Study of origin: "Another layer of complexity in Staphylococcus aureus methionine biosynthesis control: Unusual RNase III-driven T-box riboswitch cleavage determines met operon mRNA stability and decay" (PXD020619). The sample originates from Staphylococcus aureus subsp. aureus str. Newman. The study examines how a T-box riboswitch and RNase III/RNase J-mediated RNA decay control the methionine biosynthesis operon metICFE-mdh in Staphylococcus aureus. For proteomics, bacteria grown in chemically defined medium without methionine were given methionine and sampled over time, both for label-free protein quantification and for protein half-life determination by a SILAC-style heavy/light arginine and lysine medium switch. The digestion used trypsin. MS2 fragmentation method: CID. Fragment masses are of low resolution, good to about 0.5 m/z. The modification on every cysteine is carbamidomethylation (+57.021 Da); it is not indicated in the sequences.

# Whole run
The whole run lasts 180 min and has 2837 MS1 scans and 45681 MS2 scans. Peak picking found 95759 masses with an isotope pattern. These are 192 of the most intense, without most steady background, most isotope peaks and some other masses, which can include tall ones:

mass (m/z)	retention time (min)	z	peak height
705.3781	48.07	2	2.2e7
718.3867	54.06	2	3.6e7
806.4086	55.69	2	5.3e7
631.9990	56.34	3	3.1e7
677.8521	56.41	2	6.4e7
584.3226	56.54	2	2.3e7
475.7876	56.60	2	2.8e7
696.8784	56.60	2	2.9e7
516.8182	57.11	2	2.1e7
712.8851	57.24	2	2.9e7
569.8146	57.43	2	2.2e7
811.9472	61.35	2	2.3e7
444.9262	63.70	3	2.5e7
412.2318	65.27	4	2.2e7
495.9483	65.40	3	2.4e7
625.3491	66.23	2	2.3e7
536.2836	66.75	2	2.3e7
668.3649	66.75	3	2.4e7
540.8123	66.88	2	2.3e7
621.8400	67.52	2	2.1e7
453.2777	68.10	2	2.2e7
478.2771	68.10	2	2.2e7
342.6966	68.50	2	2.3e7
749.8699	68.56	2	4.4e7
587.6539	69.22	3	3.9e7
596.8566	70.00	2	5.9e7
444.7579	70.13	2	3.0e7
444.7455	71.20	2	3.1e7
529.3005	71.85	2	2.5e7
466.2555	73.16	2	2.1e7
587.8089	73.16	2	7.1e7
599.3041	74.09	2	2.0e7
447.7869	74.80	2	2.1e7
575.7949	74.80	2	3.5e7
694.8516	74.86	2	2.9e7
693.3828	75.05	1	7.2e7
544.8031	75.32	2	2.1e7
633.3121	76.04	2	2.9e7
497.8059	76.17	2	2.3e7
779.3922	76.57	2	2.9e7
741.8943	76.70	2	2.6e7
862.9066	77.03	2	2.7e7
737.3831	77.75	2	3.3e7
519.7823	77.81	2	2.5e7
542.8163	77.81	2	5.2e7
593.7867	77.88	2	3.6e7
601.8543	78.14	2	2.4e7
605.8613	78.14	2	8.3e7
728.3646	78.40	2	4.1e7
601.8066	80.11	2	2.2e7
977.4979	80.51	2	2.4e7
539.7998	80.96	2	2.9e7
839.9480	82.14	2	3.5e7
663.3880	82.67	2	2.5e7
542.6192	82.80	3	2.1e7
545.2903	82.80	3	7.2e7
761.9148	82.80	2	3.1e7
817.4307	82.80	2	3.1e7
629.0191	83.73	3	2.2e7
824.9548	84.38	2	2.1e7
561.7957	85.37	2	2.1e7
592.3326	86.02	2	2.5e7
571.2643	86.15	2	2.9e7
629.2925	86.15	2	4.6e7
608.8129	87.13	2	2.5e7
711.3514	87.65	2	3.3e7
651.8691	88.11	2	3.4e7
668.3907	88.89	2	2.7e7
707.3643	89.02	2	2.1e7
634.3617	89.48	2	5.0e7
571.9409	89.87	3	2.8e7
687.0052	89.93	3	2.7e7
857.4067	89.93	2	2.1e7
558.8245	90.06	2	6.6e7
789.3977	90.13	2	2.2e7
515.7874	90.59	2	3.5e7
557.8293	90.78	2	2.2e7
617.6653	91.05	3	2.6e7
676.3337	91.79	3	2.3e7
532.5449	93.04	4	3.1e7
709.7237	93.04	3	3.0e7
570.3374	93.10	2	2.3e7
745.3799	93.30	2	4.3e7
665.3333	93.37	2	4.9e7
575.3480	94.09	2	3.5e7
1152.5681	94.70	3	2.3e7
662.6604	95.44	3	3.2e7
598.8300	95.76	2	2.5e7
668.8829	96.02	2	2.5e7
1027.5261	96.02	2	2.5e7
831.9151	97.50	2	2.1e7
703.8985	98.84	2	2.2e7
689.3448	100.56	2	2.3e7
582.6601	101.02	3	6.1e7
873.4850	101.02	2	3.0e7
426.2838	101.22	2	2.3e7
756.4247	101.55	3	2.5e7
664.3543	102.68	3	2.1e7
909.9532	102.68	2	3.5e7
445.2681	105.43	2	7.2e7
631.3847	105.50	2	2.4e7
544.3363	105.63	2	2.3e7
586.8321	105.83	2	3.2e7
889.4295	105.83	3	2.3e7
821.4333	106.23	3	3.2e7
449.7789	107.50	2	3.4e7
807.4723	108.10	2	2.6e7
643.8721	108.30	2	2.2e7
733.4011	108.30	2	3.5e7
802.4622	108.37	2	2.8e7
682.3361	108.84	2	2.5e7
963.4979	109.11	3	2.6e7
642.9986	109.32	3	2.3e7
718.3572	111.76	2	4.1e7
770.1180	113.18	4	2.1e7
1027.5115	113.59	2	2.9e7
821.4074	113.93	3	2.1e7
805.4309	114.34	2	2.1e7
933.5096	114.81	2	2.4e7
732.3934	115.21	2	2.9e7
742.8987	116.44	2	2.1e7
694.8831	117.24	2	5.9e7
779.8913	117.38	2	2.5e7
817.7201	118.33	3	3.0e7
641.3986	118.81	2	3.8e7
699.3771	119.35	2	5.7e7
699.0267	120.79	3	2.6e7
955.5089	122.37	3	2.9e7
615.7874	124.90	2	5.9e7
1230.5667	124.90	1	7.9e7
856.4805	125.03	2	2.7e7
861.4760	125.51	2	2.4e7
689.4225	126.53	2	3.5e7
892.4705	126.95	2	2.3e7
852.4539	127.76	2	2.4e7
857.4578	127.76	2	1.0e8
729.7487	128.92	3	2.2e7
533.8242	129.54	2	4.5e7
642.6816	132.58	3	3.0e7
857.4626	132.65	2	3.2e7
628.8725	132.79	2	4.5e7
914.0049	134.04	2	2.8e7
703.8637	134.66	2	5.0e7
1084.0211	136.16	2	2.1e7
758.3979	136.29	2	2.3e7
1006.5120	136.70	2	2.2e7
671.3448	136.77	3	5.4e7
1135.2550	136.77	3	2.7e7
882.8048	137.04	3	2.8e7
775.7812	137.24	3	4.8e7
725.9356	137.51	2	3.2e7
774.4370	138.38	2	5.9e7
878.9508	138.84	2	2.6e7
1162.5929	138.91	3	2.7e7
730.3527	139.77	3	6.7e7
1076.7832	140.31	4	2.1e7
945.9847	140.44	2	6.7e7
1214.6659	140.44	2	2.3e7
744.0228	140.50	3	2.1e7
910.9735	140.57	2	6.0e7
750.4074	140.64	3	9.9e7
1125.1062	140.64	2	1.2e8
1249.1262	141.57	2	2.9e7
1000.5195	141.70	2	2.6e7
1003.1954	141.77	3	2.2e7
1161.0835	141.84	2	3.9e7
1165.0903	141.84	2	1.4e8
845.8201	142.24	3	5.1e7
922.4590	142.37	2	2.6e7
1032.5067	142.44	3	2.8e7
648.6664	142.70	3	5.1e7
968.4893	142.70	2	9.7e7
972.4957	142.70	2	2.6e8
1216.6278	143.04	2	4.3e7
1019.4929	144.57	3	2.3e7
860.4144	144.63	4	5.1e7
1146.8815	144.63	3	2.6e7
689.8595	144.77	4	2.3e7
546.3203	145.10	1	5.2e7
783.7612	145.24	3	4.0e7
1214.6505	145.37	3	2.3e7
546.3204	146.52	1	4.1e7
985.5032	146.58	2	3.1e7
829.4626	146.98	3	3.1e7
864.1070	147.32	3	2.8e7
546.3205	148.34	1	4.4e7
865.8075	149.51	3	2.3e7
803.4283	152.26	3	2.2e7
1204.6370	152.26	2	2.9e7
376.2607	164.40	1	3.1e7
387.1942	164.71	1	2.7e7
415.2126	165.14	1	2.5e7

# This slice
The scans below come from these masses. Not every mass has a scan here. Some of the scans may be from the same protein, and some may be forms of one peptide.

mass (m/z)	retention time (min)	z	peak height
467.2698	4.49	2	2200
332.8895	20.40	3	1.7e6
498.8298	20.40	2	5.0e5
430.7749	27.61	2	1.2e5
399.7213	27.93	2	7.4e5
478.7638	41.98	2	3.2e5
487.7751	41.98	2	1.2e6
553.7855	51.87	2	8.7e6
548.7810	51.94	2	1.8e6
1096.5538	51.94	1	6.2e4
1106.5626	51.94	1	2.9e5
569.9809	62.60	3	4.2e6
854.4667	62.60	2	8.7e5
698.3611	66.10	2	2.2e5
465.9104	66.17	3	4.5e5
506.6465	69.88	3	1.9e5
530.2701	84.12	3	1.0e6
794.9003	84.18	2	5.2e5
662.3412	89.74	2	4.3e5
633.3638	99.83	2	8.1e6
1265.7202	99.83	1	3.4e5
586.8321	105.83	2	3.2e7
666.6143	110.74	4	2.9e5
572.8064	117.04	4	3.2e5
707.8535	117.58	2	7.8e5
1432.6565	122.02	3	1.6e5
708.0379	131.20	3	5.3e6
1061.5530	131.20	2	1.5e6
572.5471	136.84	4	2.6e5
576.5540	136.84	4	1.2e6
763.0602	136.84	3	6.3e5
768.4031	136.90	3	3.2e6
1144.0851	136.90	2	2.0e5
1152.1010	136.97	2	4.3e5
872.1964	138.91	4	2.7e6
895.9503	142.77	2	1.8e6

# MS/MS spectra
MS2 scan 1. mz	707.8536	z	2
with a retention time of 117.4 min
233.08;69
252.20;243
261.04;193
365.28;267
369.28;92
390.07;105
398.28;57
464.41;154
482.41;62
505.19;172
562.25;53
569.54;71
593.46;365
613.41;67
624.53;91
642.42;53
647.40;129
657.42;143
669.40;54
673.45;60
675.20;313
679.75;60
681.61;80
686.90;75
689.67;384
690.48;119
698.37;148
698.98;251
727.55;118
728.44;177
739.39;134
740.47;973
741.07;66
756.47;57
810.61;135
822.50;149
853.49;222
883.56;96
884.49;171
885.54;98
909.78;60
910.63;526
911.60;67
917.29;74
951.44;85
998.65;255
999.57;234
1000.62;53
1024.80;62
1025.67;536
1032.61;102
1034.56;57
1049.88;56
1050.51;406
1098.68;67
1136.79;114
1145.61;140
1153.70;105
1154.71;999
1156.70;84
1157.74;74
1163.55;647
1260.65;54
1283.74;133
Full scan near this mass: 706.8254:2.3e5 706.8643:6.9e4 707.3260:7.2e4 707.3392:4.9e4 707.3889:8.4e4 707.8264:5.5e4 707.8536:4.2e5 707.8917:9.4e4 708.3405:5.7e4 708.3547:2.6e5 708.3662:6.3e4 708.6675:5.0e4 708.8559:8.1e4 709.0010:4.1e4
Fragment assignments: 233.08 = a2 | 252.20 = y2 | 261.04 = b2 | 365.28 = y3 | 390.07 = b3 | 464.41 = y4 | 505.19 = b4 | 562.25 = b5 | 593.46 = y5 | 642.42 = y11++ | 675.20 = b6 | 698.98 = parent-H2O++ | 740.47 = y6 | 822.50 = b7 | 853.49 = y7 | 910.63 = y8 | 911.60 = y8 13C | 951.44 = b8 | 1025.67 = y9 | 1050.51 = b9 | 1145.61 = b10-H2O | 1154.71 = y10 | 1163.55 = b10 | 1260.65 = b11 | 1283.74 = y11
Match: MEEDGLFEVLPK[Label:13C(6)15N(2)], probability 99%
Protein: Small ribosomal subunit protein uS2 (rpsB, A6QGF6)

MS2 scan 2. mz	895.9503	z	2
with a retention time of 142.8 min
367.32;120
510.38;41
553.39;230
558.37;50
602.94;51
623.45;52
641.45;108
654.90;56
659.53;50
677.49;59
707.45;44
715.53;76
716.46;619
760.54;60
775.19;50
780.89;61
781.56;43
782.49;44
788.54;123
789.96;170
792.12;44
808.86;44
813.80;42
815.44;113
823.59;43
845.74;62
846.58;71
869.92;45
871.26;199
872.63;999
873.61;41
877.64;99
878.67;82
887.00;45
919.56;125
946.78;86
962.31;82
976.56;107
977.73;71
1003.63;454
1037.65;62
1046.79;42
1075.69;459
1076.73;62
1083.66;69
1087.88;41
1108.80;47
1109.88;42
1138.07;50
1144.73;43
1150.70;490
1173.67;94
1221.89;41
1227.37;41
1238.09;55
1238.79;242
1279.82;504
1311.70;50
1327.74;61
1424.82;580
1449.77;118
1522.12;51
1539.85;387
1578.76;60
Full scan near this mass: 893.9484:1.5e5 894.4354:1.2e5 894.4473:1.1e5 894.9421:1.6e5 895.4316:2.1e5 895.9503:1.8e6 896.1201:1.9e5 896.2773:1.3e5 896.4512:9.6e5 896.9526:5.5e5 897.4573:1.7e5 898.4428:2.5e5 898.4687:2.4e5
Fragment assignments: 367.32 = y3 | 553.39 = y4 | 623.45 = b6-H2O | 641.45 = b6 | 716.46 = y5 | 760.54 = a7 | 788.54 = b7 | 789.96 = y13++ | 815.44 = y6 | 846.58 = y14++ | 872.63 = y7 | 873.61 = y7 13C | 919.56 = b8 | 976.56 = b9 | 977.73 = b9 13C | 1003.63 = y8 | 1075.69 = b10 | 1076.73 = b10 13C | 1150.70 = y9 | 1238.79 = b11 | 1279.82 = y10 | 1424.82 = b12 | 1449.77 = y12 | 1539.85 = b13 | 1578.76 = y13
Match: VLEGLEFMGVYWDPK[Label:13C(6)15N(2)], probability 99%
Protein: Acetate kinase (ackA, A6QHP5)

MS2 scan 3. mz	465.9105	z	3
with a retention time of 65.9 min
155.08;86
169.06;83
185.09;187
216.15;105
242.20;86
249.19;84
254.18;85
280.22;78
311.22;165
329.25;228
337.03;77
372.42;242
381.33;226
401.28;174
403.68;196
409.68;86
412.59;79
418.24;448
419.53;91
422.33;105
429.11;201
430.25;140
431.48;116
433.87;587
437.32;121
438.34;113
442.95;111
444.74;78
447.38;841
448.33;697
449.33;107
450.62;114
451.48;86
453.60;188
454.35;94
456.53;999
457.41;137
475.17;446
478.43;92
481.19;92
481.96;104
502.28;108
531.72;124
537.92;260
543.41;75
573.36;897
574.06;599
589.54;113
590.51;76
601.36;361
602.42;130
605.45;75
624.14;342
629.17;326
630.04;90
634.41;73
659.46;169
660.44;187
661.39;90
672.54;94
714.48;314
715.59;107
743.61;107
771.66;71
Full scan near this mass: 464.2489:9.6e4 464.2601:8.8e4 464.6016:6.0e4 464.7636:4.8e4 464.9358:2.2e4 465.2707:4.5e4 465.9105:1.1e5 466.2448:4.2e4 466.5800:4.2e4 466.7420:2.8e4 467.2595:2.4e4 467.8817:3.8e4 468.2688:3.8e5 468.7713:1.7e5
Fragment assignments: 155.08 = y1 | 169.06 = b2-H2O | 254.18 = y2 | 337.03 = y6++ | 418.24 = y7++ | 429.11 = b4-H2O | 447.38 = b4 | 475.17 = y8++ | 531.72 = y9++ | 543.41 = b5-H2O | 605.45 = y10++ | 672.54 = y6
Match: EGFINYPHSPVK[Label:13C(6)15N(2)], probability 99%
Protein: Acetate kinase (ackA, A6QHP5)

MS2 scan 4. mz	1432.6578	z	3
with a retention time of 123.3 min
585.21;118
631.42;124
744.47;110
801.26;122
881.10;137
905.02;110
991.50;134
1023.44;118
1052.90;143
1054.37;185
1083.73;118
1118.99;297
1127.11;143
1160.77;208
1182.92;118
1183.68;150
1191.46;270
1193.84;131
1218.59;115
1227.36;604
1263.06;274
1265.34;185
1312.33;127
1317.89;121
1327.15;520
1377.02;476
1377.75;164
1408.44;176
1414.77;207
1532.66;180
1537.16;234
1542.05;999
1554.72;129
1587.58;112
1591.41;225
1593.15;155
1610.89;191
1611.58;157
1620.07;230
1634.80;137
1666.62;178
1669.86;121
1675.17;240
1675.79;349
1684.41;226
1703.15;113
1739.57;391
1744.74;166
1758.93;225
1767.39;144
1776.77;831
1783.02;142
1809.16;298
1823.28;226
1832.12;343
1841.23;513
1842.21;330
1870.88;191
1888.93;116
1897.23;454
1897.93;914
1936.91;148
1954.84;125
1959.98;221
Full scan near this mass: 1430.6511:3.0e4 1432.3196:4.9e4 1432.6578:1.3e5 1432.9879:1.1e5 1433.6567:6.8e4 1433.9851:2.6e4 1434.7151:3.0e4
Fragment assignments: 744.47 = b7 | 801.26 = b8 | 1127.11 = y19++ | 1227.36 = y21++ | 1263.06 = y22++ | 1312.33 = y23++ | 1327.15 = y36+++ | 1377.02 = y24++ | 1542.05 = y27++ | 1554.72 = y13 | 1620.07 = y29++ | 1669.86 = y14 | 1684.41 = y30++ | 1744.74 = b32++ or a17 | 1776.77 = y32++ | 1783.02 = y15 | 1809.16 = b33++ | 1841.23 = y33++ | 1888.93 = y34-H2O++ | 1897.93 = y16 or y34++ | 1954.84 = y35++ | 1959.98 = b36++
Match: MADAILEGQQGVSDEEVAAEQNIDLDEK[Label:13C(6)15N(2)]EK[Label:13C(6)15N(2)]SEETEATEE, probability 90%
Protein: Small ribosomal subunit protein uS2 (rpsB, A6QGF6) (or a close relative)

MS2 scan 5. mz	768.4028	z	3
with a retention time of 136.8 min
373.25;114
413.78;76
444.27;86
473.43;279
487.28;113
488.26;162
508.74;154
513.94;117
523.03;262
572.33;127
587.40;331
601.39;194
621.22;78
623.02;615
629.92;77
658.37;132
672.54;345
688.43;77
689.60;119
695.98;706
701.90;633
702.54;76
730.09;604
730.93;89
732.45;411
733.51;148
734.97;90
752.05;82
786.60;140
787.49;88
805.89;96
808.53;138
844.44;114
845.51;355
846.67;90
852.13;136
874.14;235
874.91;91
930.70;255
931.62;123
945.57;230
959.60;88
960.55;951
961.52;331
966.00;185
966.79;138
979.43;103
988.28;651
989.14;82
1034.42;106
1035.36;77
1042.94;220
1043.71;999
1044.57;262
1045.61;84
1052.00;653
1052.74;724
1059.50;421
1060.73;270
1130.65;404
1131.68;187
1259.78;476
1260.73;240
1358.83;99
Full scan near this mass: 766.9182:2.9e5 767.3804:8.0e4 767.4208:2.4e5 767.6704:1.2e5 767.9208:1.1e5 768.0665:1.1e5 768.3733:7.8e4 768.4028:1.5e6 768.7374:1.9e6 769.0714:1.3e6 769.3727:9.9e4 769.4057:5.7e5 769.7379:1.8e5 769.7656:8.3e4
Fragment assignments: 373.25 = y3 | 444.27 = b4 | 473.43 = b8++ | 487.28 = b13+++ | 488.26 = y4 | 523.03 = b9++ | 587.40 = b10++ | 601.39 = y5 | 623.02 = b11++ | 672.54 = b12++ | 701.90 = y18+++ | 730.09 = b13++ | 732.45 = y6 | 733.51 = y6 13C | 734.97 = y19+++ | 786.60 = b14++ | 805.89 = y14++ | 808.53 = b7 | 845.51 = y7 | 846.67 = y7 13C | 852.13 = b15++ | 874.14 = y15++ | 930.70 = y16++ | 945.57 = b8 | 960.55 = y8 | 961.52 = y8 13C | 966.00 = b17++ | 988.28 = y17++ | 1052.00 = y18++ | 1059.50 = y9 | 1130.65 = y10 | 1131.68 = y10 13C | 1259.78 = y11 | 1260.73 = y11 13C | 1358.83 = y12
Match: TVQDIK[Label:13C(6)15N(2)]DHVEAVDIMLDAFK[Label:13C(6)15N(2)], probability 99%
Protein: Acetate kinase (ackA, A6QHP5)

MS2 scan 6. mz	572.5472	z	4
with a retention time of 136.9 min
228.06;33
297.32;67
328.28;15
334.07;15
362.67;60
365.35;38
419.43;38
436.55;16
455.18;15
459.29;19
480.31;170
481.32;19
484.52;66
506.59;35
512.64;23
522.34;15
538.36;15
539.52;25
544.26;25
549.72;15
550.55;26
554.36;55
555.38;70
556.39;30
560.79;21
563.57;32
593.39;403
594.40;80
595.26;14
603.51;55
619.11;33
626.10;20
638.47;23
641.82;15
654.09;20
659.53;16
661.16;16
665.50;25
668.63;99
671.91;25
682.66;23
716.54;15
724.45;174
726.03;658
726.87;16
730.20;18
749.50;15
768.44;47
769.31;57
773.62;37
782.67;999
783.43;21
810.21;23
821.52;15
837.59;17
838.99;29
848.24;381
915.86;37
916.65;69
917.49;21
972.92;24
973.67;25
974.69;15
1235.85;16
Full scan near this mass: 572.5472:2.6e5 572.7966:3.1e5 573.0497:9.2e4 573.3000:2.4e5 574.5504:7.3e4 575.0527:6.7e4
Fragment assignments: 297.32 = y5++ | 365.35 = y3 | 419.43 = y7++ | 480.31 = y4 | 481.32 = y4 13C | 593.39 = y5 | 594.40 = y5 13C | 619.11 = b11++ | 668.63 = b12++ | 724.45 = y6 | 726.03 = b13++ | 782.67 = b14++ | 848.24 = b15++
Match: TVQDIKDHVEAVDIMLDAFK, probability 99%
Protein: Acetate kinase (ackA, A6QHP5)

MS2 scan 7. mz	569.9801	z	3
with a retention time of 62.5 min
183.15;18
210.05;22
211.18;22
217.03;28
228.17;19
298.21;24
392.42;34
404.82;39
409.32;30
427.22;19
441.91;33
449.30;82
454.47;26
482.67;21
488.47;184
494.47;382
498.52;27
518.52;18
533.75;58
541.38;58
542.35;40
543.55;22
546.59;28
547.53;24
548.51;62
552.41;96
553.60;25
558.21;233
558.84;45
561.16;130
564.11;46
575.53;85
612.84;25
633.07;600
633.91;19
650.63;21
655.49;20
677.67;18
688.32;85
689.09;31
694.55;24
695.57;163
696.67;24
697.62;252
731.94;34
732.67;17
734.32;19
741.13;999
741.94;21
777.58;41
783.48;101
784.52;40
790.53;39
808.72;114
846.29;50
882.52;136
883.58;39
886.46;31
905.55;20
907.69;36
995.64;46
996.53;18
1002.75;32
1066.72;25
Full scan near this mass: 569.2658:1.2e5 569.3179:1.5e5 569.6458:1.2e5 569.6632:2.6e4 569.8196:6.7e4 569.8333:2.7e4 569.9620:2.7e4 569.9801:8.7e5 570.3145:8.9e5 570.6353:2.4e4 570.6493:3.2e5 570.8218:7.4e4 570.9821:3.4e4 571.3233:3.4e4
Fragment assignments: 298.21 = b3-NH3 | 392.42 = y3 | 449.30 = y4 | 454.47 = y8++ | 488.47 = y14-H2O+++ | 494.47 = y14+++ | 541.38 = b5-H2O | 548.51 = y5 | 575.53 = y11++ | 633.07 = y12++ | 695.57 = y6 | 696.67 = y6 13C | 697.62 = y13++ | 741.13 = y14++ | 777.58 = b15++ | 783.48 = b8-H2O | 784.52 = b8-H2O 13C | 808.72 = y7 | 882.52 = b9-H2O | 883.58 = b9-H2O 13C | 907.69 = y8
Match: QVSEDGGQVLFVGTK[Label:13C(6)15N(2)]K[Label:13C(6)15N(2)], probability 99%
Protein: Small ribosomal subunit protein uS2 (rpsB, A6QGF6)

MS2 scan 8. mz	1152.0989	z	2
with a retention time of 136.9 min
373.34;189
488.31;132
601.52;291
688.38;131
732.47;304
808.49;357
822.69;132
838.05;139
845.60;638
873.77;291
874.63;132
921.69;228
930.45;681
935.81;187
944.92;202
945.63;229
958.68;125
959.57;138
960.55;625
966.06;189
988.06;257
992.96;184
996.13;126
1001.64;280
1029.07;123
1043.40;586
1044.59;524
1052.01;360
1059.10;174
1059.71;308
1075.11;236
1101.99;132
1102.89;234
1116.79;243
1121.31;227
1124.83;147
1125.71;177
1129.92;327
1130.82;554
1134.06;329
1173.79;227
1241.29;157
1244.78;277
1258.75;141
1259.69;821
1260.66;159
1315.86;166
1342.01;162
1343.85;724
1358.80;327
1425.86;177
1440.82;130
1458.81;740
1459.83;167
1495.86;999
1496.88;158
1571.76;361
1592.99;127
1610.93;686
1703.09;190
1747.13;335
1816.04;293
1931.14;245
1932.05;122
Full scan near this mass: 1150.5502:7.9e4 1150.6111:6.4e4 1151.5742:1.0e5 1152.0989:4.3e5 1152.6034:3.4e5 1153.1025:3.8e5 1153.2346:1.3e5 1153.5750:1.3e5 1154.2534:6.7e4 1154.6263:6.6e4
The same neutral mass as scan 5, in a different charge state and at about the same time. Recurring here: that scan's y8, y9, y10, y11, y12, y16++, y17++ and y18++.
Fragment assignments: 373.34 = y3 | 488.31 = y4 | 601.52 = y5 | 732.47 = y6 | 808.49 = b7 | 845.60 = y7 | 921.69 = y16-H2O++ | 930.45 = y16++ | 945.63 = b8 | 960.55 = y8 | 966.06 = b17++ | 988.06 = y17++ | 1001.64 = b18++ | 1052.01 = y18++ | 1059.71 = y9 | 1075.11 = b19++ | 1101.99 = y19++ | 1130.82 = y10 | 1173.79 = b10 | 1244.78 = b11 | 1259.69 = y11 | 1260.66 = y11 13C | 1343.85 = b12 | 1358.80 = y12 | 1440.82 = b13-H2O | 1458.81 = b13 | 1459.83 = b13 13C | 1495.86 = y13 | 1496.88 = y13 13C | 1571.76 = b14 | 1610.93 = y14 | 1703.09 = b15 | 1747.13 = y15 | 1816.04 = b16 | 1931.14 = b17 | 1932.05 = b17 13C
Match: TVQDIK[Label:13C(6)15N(2)]DHVEAVDIMLDAFK[Label:13C(6)15N(2)], probability 99%
Protein: Acetate kinase (ackA, A6QHP5)

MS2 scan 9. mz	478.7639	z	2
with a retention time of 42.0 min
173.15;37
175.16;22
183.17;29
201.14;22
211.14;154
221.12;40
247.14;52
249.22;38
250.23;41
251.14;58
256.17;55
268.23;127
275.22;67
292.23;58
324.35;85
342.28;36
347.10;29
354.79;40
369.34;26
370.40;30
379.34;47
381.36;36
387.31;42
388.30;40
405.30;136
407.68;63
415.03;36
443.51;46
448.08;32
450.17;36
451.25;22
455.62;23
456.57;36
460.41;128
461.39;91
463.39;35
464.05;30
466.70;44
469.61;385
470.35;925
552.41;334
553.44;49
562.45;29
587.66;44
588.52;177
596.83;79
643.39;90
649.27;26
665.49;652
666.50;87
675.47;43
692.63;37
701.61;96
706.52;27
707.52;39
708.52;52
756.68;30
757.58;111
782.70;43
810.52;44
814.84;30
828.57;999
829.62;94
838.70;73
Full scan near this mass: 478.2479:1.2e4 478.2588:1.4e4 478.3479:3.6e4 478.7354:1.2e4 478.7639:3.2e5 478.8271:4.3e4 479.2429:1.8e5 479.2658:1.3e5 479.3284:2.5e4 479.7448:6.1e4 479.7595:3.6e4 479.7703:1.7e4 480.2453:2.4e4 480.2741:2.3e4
Fragment assignments: 175.16 = y1 | 275.22 = b2-NH3 | 292.23 = b2 | 324.35 = y5-H2O++ | 405.30 = y3 or b3 | 469.61 = parent-H2O++ | 552.41 = y4 | 553.44 = y4 13C | 665.49 = y5 | 666.50 = y5 13C | 810.52 = y6-H2O | 828.57 = y6 | 829.62 = y6 13C
Match: KYIFTER, probability 90%
Protein: Small ribosomal subunit protein uS2 (rpsB, A6QGF6)

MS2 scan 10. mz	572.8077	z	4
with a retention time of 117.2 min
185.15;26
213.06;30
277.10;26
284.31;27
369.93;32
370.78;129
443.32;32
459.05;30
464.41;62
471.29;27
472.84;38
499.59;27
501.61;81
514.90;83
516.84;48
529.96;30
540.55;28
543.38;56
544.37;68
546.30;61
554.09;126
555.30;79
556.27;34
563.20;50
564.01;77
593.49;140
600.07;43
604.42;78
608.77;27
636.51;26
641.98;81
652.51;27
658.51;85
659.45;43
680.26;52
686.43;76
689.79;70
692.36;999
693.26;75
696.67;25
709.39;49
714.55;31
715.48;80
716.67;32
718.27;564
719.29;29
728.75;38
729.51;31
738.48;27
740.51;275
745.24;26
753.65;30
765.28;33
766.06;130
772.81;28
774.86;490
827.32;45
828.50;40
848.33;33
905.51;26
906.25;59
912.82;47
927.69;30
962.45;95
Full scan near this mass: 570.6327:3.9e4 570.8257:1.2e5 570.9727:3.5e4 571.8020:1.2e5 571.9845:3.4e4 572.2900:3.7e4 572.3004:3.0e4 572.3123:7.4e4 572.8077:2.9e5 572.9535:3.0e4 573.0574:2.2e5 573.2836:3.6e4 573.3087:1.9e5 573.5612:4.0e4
Against scan 1, this peptide measures about 873.51 Da heavier. Shared peaks include scan 1's y4, y5 and y6.
Fragment assignments: 370.78 = y6++ | 464.41 = y4 | 593.49 = y5 | 718.27 = b12++ | 738.48 = b6 | 740.51 = y6 | 766.06 = b13-H2O++ | 774.86 = b13++ | 962.45 = b16++
Match: R[Label:13C(6)15N(4)]ISEIEK[Label:13C(6)15N(2)]MEEDGLFEVLPK[Label:13C(6)15N(2)], probability 90%
Protein: Small ribosomal subunit protein uS2 (rpsB, A6QGF6)

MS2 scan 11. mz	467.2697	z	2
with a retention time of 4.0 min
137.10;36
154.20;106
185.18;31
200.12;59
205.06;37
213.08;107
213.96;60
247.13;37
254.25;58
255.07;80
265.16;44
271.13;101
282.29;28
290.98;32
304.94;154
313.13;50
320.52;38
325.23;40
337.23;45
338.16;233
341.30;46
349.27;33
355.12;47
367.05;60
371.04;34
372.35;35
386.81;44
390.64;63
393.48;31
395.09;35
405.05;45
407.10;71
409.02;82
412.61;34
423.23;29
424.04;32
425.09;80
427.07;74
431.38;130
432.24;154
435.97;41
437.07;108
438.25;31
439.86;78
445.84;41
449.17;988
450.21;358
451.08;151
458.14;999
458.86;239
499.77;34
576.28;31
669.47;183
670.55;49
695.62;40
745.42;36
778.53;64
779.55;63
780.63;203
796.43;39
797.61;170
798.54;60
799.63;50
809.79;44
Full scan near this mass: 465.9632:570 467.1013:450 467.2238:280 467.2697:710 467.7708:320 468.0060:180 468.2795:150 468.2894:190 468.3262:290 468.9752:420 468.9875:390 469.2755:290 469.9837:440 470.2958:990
Fragment assignments: 254.25 = y2 | 265.16 = b2 | 341.30 = y3 | 458.14 = parent-H2O++ | 669.47 = y6 | 670.55 = y6 13C | 780.63 = y7-NH3 | 797.61 = y7 | 798.54 = y7 13C
Match: K[Label:13C(6)15N(2)]QAQESVK[Label:13C(6)15N(2)], probability 95%
Protein: Small ribosomal subunit protein uS2 (rpsB, A6QGF6)

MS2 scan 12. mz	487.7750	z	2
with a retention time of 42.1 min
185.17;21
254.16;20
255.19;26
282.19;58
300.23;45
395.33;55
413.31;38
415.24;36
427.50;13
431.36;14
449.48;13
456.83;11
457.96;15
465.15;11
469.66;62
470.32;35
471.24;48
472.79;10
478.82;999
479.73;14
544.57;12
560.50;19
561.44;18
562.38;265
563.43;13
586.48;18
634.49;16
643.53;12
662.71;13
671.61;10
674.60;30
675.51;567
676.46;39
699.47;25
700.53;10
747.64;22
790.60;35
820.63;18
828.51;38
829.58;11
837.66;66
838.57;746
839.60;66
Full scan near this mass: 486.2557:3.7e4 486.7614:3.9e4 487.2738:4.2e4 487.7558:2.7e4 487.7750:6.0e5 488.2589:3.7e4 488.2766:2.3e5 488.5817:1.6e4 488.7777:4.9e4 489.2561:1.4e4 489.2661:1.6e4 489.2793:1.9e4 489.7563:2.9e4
Fragment assignments: 185.17 = y1 | 300.23 = b2 | 395.33 = b3-H2O | 413.31 = b3 | 415.24 = y3 | 478.82 = parent-H2O++ | 562.38 = y4 | 563.43 = y4 13C | 675.51 = y5 | 676.46 = y5 13C | 790.60 = b6 | 838.57 = y6 | 839.60 = y6 13C
Match: K[Label:13C(6)15N(2)]YIFTER[Label:13C(6)15N(4)], probability 99%
Protein: Small ribosomal subunit protein uS2 (rpsB, A6QGF6)

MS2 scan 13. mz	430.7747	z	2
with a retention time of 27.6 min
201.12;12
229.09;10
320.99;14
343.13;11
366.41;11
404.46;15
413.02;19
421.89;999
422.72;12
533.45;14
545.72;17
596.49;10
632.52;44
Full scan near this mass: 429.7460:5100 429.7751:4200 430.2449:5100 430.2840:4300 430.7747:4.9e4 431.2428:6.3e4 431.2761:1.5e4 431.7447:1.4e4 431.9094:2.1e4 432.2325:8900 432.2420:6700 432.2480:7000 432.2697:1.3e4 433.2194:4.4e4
Fragment assignments: 421.89 = parent-H2O++ | 632.52 = y5
Match: EVVELK[Label:13C(6)15N(2)]K[Label:13C(6)15N(2)], probability 80%
Protein: Small ribosomal subunit protein uS2 (rpsB, A6QGF6), if the peptide is right

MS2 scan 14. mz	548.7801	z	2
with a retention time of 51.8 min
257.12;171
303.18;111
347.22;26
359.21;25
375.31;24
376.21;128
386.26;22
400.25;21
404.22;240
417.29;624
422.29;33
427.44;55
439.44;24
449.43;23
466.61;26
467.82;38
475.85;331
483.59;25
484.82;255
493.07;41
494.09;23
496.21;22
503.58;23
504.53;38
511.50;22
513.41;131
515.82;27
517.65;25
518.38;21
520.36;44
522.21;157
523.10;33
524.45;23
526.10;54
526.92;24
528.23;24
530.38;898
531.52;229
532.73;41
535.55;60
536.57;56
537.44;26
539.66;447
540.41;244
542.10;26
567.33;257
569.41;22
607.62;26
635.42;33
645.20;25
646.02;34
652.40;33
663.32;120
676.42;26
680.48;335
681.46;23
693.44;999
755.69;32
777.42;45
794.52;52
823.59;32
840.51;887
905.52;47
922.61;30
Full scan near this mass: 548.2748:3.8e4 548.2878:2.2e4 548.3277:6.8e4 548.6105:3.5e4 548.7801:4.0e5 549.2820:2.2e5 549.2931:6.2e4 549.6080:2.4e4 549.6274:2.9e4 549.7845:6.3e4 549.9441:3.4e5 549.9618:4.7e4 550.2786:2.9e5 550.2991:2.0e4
Fragment assignments: 257.12 = b3 | 303.18 = y2 | 376.21 = a4 | 386.26 = b4-H2O | 400.25 = y3-NH3 | 404.22 = b4 | 417.29 = y3 | 484.82 = y7++ | 513.41 = y8++ or y4-NH3 | 530.38 = y4 | 531.52 = y4 13C | 539.66 = parent-H2O++ | 567.33 = b5 | 652.40 = a6 | 663.32 = b6-NH3 | 676.42 = y5-NH3 | 680.48 = b6 | 681.46 = b6 13C | 693.44 = y5 | 777.42 = b7-NH3 | 794.52 = b7 | 840.51 = y6 | 905.52 = b8-NH3 | 922.61 = b8
Match: AGQFYINQR, probability 99%
Protein: Small ribosomal subunit protein uS2 (rpsB, A6QGF6)

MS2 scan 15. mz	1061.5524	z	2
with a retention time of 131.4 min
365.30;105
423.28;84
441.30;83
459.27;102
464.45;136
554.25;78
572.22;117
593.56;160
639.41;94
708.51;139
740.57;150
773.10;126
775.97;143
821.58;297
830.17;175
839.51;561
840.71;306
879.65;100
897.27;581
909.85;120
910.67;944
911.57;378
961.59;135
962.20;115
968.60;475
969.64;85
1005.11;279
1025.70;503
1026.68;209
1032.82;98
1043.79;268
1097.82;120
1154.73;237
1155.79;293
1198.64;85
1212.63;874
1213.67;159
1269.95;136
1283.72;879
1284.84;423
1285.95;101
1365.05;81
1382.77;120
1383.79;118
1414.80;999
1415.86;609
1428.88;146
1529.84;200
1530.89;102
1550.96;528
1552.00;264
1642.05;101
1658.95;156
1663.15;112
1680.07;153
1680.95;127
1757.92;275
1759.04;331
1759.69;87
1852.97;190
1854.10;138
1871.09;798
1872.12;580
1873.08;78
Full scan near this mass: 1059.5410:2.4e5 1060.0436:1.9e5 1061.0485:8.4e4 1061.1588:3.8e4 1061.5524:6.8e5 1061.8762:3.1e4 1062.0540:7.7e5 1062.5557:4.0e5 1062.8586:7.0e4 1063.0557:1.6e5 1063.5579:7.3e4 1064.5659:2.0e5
Compared with scan 1, this peptide measures about 707.40 Da heavier. Shared peaks include that scan's y3, y4, y5, y6, y8, y9, y10 and y11. Moved by the same mass: scan 1's b2 to 968.60 (b8 here), b4 to 1212.63 (b10 here), b6 to 1382.77 (b12 here), b7 to 1529.84 (b13 here), b8 to 1658.95 (b14 here).
Fragment assignments: 365.30 = y3 | 464.45 = y4 | 554.25 = b5-H2O | 593.56 = y5 | 708.51 = b6 | 740.57 = y6 | 775.97 = y13++ | 821.58 = b7-H2O | 830.17 = b14++ | 839.51 = b7 | 840.71 = b7 13C | 879.65 = b15++ | 897.27 = y15++ | 910.67 = y8 | 911.57 = y8 13C | 961.59 = y16++ | 968.60 = b8 | 969.64 = b8 13C | 1005.11 = y17++ | 1025.70 = y9 | 1026.68 = y9 13C | 1154.73 = y10 | 1212.63 = b10 | 1213.67 = b10 13C | 1283.72 = y11 | 1284.84 = y11 13C | 1382.77 = b12 | 1383.79 = b12 13C | 1414.80 = y12 | 1415.86 = y12 13C | 1529.84 = b13 | 1530.89 = b13 13C | 1550.96 = y13 | 1552.00 = y13 13C | 1658.95 = b14 | 1680.07 = y14 | 1680.95 = y14 13C | 1757.92 = b15 | 1759.04 = b15 13C | 1852.97 = b16-H2O | 1854.10 = b16-H2O 13C | 1871.09 = b16 | 1872.12 = b16 13C
Match: ISEIEK[Label:13C(6)15N(2)]MEEDGLFEVLPK[Label:13C(6)15N(2)], probability 99%
Protein: Small ribosomal subunit protein uS2 (rpsB, A6QGF6)

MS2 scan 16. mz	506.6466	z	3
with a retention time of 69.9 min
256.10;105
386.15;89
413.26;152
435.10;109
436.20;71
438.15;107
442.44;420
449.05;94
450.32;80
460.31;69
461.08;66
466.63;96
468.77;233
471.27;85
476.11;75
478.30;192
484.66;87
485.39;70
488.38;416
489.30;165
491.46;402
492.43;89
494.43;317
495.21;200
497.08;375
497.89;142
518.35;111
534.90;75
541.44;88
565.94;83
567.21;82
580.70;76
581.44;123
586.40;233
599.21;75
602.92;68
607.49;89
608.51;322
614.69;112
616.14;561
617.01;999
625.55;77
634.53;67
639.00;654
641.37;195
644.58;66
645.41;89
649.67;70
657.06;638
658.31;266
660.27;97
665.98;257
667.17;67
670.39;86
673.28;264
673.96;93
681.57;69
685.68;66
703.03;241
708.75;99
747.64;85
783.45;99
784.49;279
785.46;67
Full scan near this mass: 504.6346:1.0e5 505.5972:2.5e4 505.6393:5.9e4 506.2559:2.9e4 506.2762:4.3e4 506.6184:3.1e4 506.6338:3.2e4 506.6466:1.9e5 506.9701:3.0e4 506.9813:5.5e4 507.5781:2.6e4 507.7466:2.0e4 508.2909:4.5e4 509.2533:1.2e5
Fragment assignments: 442.44 = y4 | 450.32 = b4 | 478.30 = y10++ | 534.90 = y11++ | 586.40 = y6 | 617.01 = b13-H2O++ | 634.53 = b6 | 747.64 = b7
Match: SK[Label:13C(6)15N(2)]LILAINAGSSSLK[Label:13C(6)15N(2)], probability 98%
Protein: Acetate kinase (ackA, A6QHP5)

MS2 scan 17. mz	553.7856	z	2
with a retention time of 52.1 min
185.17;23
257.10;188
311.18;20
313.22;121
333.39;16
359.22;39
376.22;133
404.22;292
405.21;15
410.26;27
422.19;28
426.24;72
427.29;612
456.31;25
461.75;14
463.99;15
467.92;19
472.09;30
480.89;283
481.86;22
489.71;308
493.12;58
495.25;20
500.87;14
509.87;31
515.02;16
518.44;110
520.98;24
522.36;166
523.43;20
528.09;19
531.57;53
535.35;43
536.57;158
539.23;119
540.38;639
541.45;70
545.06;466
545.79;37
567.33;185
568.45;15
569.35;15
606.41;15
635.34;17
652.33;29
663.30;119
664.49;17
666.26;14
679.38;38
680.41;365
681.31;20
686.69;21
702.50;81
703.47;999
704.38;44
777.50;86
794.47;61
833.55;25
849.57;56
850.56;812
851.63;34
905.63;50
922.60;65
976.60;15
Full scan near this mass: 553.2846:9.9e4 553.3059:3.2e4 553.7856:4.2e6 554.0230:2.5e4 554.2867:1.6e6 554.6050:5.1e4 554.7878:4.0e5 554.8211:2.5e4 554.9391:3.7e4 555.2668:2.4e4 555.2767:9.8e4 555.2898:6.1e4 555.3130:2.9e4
Against scan 14, this peptide measures about 10.01 Da heavier. The peaks in common include scan 14's b3, b4, b5, b6, b7 and b8. Shifted by that mass: that scan's y2 to 313.22, y3 to 427.29, y4 to 540.38, y5 to 703.47, y6 to 850.56.
Fragment assignments: 185.17 = y1 | 257.10 = b3 | 313.22 = y2 | 376.22 = a4 | 404.22 = b4 | 405.21 = b4 13C | 410.26 = y3-NH3 | 427.29 = y3 | 489.71 = y7++ | 518.44 = y8++ | 522.36 = y4-H2O | 539.23 = a5 | 540.38 = y4 | 541.45 = y4 13C | 545.06 = parent-H2O++ | 567.33 = b5 | 568.45 = b5 13C | 663.30 = b6-NH3 | 664.49 = b6-NH3 13C | 680.41 = b6 | 681.31 = b6 13C | 703.47 = y5 | 704.38 = y5 13C | 777.50 = b7-NH3 | 794.47 = b7 | 833.55 = y6-NH3 | 850.56 = y6 | 851.63 = y6 13C | 922.60 = b8
Match: AGQFYINQR[Label:13C(6)15N(4)], probability 99%
Protein: Small ribosomal subunit protein uS2 (rpsB, A6QGF6)

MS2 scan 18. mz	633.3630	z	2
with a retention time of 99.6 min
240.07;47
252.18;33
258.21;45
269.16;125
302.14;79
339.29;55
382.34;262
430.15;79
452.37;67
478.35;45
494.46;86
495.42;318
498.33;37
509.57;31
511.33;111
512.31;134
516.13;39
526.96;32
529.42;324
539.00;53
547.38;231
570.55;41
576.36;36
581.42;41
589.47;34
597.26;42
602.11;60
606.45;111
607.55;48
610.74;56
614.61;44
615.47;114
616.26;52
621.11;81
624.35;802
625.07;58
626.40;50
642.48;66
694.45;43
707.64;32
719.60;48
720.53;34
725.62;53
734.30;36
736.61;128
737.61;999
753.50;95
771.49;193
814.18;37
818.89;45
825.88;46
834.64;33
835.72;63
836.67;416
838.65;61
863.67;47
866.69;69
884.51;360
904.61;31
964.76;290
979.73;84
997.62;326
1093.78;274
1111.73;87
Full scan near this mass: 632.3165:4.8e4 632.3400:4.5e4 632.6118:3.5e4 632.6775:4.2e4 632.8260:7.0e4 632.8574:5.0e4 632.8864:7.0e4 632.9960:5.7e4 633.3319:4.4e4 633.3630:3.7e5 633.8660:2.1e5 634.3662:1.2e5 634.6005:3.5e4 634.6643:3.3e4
Fragment assignments: 252.18 = y2-NH3 | 269.16 = y2 | 302.14 = b3 | 382.34 = y3 | 430.15 = b4 | 478.35 = y4-NH3 | 495.42 = y4 | 511.33 = b5-H2O | 512.31 = b5-NH3 | 529.42 = b5 | 547.38 = y9++ | 606.45 = y5-H2O | 642.48 = b6 | 719.60 = y6-H2O | 737.61 = y6 | 753.50 = b7-H2O | 771.49 = b7 | 836.67 = y7 | 884.51 = b8 | 964.76 = y8 | 979.73 = b9-H2O | 997.62 = b9 | 1093.78 = y9 | 1111.73 = b10
Match: TAEQVLEILNK[Label:13C(6)15N(2)], probability 99%
Protein: Acetate kinase (ackA, A6QHP5)

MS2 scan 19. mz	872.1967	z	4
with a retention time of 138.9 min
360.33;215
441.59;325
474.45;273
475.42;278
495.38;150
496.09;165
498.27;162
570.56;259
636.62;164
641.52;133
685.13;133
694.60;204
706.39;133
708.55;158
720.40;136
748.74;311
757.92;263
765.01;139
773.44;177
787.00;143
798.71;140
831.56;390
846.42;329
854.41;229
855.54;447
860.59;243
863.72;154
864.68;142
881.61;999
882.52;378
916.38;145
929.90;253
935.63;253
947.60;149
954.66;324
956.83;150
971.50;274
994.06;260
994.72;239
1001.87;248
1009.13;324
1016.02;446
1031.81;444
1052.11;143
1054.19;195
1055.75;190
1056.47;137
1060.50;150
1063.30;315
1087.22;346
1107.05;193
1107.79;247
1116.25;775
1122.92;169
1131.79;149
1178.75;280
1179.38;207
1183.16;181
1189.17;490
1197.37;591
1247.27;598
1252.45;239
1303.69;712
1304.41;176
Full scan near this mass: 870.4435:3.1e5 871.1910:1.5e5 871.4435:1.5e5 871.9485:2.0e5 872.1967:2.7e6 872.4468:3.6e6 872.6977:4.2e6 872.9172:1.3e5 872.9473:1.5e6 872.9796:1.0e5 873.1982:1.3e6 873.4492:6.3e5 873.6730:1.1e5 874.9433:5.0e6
Fragment assignments: 636.62 = b12++ | 773.44 = b14++ | 881.61 = y8 | 882.52 = y8 13C | 956.83 = b9 | 994.72 = y9 | 1001.87 = b18++ | 1055.75 = b10 | 1197.37 = b21++
Match: K[Label:13C(6)15N(2)]LNIPIVGIVDTNCDPDEIDYVIPANDDAIR[Label:13C(6)15N(4)], probability 60%
Protein: Small ribosomal subunit protein uS2 (rpsB, A6QGF6), if the peptide is right

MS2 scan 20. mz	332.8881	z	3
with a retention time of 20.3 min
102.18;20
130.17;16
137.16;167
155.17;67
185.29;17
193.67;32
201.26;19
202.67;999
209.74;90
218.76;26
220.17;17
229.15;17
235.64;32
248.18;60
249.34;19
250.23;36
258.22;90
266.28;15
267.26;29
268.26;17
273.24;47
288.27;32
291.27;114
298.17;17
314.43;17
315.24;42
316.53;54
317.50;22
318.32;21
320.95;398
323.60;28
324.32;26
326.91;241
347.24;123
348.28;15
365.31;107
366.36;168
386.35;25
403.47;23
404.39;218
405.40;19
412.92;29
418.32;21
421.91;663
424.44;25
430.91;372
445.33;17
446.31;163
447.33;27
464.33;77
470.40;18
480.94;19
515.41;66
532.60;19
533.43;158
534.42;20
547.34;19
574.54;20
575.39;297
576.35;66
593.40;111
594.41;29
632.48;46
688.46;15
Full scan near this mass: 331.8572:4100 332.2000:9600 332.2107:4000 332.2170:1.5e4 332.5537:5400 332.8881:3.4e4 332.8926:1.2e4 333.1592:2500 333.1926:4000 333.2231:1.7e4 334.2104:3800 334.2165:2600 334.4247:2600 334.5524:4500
Fragment assignments: 137.16 = y1-H2O | 155.17 = y1 | 202.67 = y3++ | 248.18 = b2-H2O | 258.22 = y4-H2O++ | 267.26 = y4++ | 273.24 = y2-H2O | 291.27 = y2 | 326.91 = parent-H2O+++ | 347.24 = b3-H2O | 365.31 = b3 | 366.36 = y6++ | 386.35 = y3-H2O | 404.39 = y3 | 405.40 = y3 13C | 421.91 = b7++ | 430.91 = y7++ | 446.31 = b4-H2O | 464.33 = b4 | 515.41 = y4-H2O | 533.43 = y4 | 534.42 = y4 13C | 575.39 = b5-H2O | 593.40 = b5 | 594.41 = b5 13C | 632.48 = y5
Match: K[Label:13C(6)15N(2)]EVVELK[Label:13C(6)15N(2)]K[Label:13C(6)15N(2)], probability 99%
Protein: Small ribosomal subunit protein uS2 (rpsB, A6QGF6)

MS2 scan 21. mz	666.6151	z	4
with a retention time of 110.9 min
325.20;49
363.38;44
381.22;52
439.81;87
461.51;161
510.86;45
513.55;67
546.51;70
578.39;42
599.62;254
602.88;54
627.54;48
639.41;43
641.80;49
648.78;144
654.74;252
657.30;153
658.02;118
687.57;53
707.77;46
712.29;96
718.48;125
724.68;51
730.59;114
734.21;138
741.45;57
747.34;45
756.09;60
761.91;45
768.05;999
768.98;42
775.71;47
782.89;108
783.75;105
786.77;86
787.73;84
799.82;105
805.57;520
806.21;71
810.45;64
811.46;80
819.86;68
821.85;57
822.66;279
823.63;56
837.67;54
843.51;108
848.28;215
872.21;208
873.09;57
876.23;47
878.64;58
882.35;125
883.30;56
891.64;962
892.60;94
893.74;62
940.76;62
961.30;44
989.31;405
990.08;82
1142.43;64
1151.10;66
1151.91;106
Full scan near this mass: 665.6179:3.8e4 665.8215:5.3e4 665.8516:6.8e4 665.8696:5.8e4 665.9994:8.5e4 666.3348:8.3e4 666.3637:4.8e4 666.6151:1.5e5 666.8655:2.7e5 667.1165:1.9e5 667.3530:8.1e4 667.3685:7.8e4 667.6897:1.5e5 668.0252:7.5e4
Fragment assignments: 363.38 = b3 | 381.22 = y3 | 439.81 = y7++ | 461.51 = b8++ | 510.86 = b9++ | 599.62 = y10++ | 602.88 = b11++ | 657.30 = y11++ | 687.57 = b6 | 730.59 = y12++ | 734.21 = b13++ | 741.45 = y6 | 768.05 = y20+++ | 786.77 = y13++ | 805.57 = y21+++ | 822.66 = y14++ | 843.51 = y22+++ | 872.21 = y15++ | 940.76 = y16++ | 989.31 = y17++ | 1151.10 = y20++
Match: K[Label:13C(6)15N(2)]LLPNIPHVAIFDTAFHQTMPEK[Label:13C(6)15N(2)], probability 99%
Protein: Acetate kinase (ackA, A6QHP5)

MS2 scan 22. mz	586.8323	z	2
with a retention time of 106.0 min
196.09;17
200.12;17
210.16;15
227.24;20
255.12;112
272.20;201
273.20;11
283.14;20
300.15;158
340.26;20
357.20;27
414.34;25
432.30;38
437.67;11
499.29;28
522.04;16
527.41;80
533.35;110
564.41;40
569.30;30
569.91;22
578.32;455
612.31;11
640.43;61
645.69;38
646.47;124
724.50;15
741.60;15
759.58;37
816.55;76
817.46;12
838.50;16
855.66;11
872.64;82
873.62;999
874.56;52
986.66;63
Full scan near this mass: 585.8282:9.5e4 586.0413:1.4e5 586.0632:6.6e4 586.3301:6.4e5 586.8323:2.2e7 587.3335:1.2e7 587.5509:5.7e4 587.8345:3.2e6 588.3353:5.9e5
Fragment assignments: 272.20 = a2 | 300.15 = b2 | 357.20 = b3 | 432.30 = y3 | 499.29 = a5 | 527.41 = b5 | 533.35 = y4 | 578.32 = parent-H2O++ | 640.43 = b6 | 646.47 = y5 | 759.58 = y6 | 816.55 = y7 | 817.46 = y7 13C | 873.62 = y8 | 874.56 = y8 13C | 986.66 = y9
Match: WLGGLLTNYK[Label:13C(6)15N(2)], probability 50%; or WLGGILTNYK[Label:13C(6)15N(2)], probability 50%
The sequence fits with Ile and with Leu.
Protein: Small ribosomal subunit protein uS2 (rpsB, A6QGF6)

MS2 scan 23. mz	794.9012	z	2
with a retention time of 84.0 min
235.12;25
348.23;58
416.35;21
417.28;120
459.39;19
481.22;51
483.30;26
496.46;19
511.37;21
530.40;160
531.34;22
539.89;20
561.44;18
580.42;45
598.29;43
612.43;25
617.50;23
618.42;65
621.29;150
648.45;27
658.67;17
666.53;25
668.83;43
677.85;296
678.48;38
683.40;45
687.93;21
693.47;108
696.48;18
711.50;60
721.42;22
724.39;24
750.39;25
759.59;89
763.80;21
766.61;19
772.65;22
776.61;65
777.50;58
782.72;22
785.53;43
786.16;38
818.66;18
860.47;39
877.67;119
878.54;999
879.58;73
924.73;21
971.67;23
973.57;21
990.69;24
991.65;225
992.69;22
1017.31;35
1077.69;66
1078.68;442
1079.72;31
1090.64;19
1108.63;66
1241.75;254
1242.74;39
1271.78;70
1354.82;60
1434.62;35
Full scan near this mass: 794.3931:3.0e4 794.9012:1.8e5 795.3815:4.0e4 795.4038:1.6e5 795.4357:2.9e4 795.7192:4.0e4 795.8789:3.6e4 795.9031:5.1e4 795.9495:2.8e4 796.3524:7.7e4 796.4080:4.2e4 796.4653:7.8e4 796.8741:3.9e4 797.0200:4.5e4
Fragment assignments: 235.12 = b2 | 348.23 = b3 | 483.30 = a4 | 511.37 = b4 | 580.42 = b5-H2O | 598.29 = b5 | 618.42 = y4 | 621.29 = y9++ | 677.85 = y10++ | 693.47 = b6-H2O | 711.50 = b6 | 759.59 = y11++ | 786.16 = parent-H2O++ | 878.54 = y6 | 879.58 = y6 13C | 971.67 = b8 | 973.57 = y7-H2O | 991.65 = y7 | 992.69 = y7 13C | 1078.68 = y8 | 1079.72 = y8 13C | 1090.64 = b9-H2O | 1108.63 = b9 | 1241.75 = y9 | 1242.74 = y9 13C | 1271.78 = b10 | 1354.82 = y10
Match: AYLYSLPYHYYK[Label:13C(6)15N(2)], probability 99%
Protein: Acetate kinase (ackA, A6QHP5)

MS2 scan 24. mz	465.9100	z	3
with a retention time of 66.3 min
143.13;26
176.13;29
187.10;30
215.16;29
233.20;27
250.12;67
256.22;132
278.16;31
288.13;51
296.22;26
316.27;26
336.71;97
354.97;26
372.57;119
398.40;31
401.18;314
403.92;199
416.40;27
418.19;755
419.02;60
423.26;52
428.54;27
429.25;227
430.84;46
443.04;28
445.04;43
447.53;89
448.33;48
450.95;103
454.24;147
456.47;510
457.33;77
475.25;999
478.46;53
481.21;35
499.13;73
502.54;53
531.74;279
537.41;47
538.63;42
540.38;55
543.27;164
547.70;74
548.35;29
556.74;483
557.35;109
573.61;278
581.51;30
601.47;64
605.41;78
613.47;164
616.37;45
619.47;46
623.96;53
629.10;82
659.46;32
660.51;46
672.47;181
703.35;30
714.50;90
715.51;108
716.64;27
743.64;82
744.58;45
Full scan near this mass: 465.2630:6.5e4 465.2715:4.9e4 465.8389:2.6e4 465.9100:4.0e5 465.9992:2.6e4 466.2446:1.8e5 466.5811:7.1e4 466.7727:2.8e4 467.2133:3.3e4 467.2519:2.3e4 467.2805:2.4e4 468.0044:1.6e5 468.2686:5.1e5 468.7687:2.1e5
Same precursor as scan 3 and at about the same time. Shared peaks include scan 3's y6, y6++, y7++, y8++, y9++ and y10++.
Fragment assignments: 187.10 = b2 | 336.71 = y6++ | 403.92 = y10+++ | 418.19 = y7++ | 429.25 = b4-H2O | 475.25 = y8++ | 531.74 = y9++ | 543.27 = b5-H2O | 557.35 = y5-H2O | 605.41 = y10++ | 672.47 = y6
Match: EGFINYPHSPVK[Label:13C(6)15N(2)], probability 99%
Protein: Acetate kinase (ackA, A6QHP5)

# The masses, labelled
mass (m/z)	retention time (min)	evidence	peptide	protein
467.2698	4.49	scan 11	K[Label:13C(6)15N(2)]QAQESVK[Label:13C(6)15N(2)]	rpsB
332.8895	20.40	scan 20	K[Label:13C(6)15N(2)]EVVELK[Label:13C(6)15N(2)]K[Label:13C(6)15N(2)]	rpsB
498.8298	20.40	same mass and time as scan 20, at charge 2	K[Label:13C(6)15N(2)]EVVELK[Label:13C(6)15N(2)]K[Label:13C(6)15N(2)]	rpsB
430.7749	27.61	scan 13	EVVELK[Label:13C(6)15N(2)]K[Label:13C(6)15N(2)] (uncertain)	rpsB, if the peptide is right
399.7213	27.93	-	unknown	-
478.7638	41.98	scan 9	KYIFTER	rpsB
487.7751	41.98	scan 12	K[Label:13C(6)15N(2)]YIFTER[Label:13C(6)15N(4)]	rpsB
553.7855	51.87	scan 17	AGQFYINQR[Label:13C(6)15N(4)]	rpsB
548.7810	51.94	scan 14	AGQFYINQR	rpsB
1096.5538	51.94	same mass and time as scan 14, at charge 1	AGQFYINQR	rpsB
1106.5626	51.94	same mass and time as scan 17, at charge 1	AGQFYINQR[Label:13C(6)15N(4)]	rpsB
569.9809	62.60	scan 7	QVSEDGGQVLFVGTK[Label:13C(6)15N(2)]K[Label:13C(6)15N(2)]	rpsB
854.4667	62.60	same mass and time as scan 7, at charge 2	QVSEDGGQVLFVGTK[Label:13C(6)15N(2)]K[Label:13C(6)15N(2)]	rpsB
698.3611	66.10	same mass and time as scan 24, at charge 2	EGFINYPHSPVK[Label:13C(6)15N(2)]	ackA
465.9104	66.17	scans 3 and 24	EGFINYPHSPVK[Label:13C(6)15N(2)]	ackA
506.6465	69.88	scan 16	SK[Label:13C(6)15N(2)]LILAINAGSSSLK[Label:13C(6)15N(2)]	ackA
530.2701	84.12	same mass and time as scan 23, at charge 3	AYLYSLPYHYYK[Label:13C(6)15N(2)]	ackA
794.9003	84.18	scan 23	AYLYSLPYHYYK[Label:13C(6)15N(2)]	ackA
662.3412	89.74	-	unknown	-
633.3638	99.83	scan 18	TAEQVLEILNK[Label:13C(6)15N(2)]	ackA
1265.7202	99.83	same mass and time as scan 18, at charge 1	TAEQVLEILNK[Label:13C(6)15N(2)]	ackA
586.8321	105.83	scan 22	WLGGLLTNYK[Label:13C(6)15N(2)] (I or L uncertain)	rpsB
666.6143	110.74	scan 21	K[Label:13C(6)15N(2)]LLPNIPHVAIFDTAFHQTMPEK[Label:13C(6)15N(2)]	ackA
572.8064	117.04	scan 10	R[Label:13C(6)15N(4)]ISEIEK[Label:13C(6)15N(2)]MEEDGLFEVLPK[Label:13C(6)15N(2)]	rpsB
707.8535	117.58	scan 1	MEEDGLFEVLPK[Label:13C(6)15N(2)]	rpsB
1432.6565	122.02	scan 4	MADAILEGQQGVSDEEVAAEQNIDLDEK[Label:13C(6)15N(2)]EK[Label:13C(6)15N(2)]SEETEATEE	rpsB (or a close relative)
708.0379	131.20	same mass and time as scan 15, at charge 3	ISEIEK[Label:13C(6)15N(2)]MEEDGLFEVLPK[Label:13C(6)15N(2)]	rpsB
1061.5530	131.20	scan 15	ISEIEK[Label:13C(6)15N(2)]MEEDGLFEVLPK[Label:13C(6)15N(2)]	rpsB
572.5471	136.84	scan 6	TVQDIKDHVEAVDIMLDAFK	ackA
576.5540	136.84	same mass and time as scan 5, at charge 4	TVQDIK[Label:13C(6)15N(2)]DHVEAVDIMLDAFK[Label:13C(6)15N(2)]	ackA
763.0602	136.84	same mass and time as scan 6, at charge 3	TVQDIKDHVEAVDIMLDAFK	ackA
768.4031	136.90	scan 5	TVQDIK[Label:13C(6)15N(2)]DHVEAVDIMLDAFK[Label:13C(6)15N(2)]	ackA
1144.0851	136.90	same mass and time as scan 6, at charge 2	TVQDIKDHVEAVDIMLDAFK	ackA
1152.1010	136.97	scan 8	TVQDIK[Label:13C(6)15N(2)]DHVEAVDIMLDAFK[Label:13C(6)15N(2)]	ackA
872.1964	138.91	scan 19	K[Label:13C(6)15N(2)]LNIPIVGIVDTNCDPDEIDYVIPANDDAIR[Label:13C(6)15N(4)] (uncertain)	rpsB, if the peptide is right
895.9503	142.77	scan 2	VLEGLEFMGVYWDPK[Label:13C(6)15N(2)]	ackA

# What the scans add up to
- Scans 1, 4, 7, 9, 10, 11, 12, 14, 15, 17, 20 and 22: 10 peptides of Small ribosomal subunit protein uS2 (rpsB, A6QGF6). These scans cover residues 29-35, 59-81, 87-105, 113-139 and 217-255 of its 255 residues. 1 of the peptides could also come from a close relative. Scans 13 and 19 may belong here too.
- Scans 2, 3, 5, 6, 8, 16, 18, 21, 23 and 24: 7 peptides of Acetate kinase (ackA, A6QHP5). These scans cover residues 2-16, 54-73, 135-169, 259-269, 342-356 and 366-377 of its 400 residues.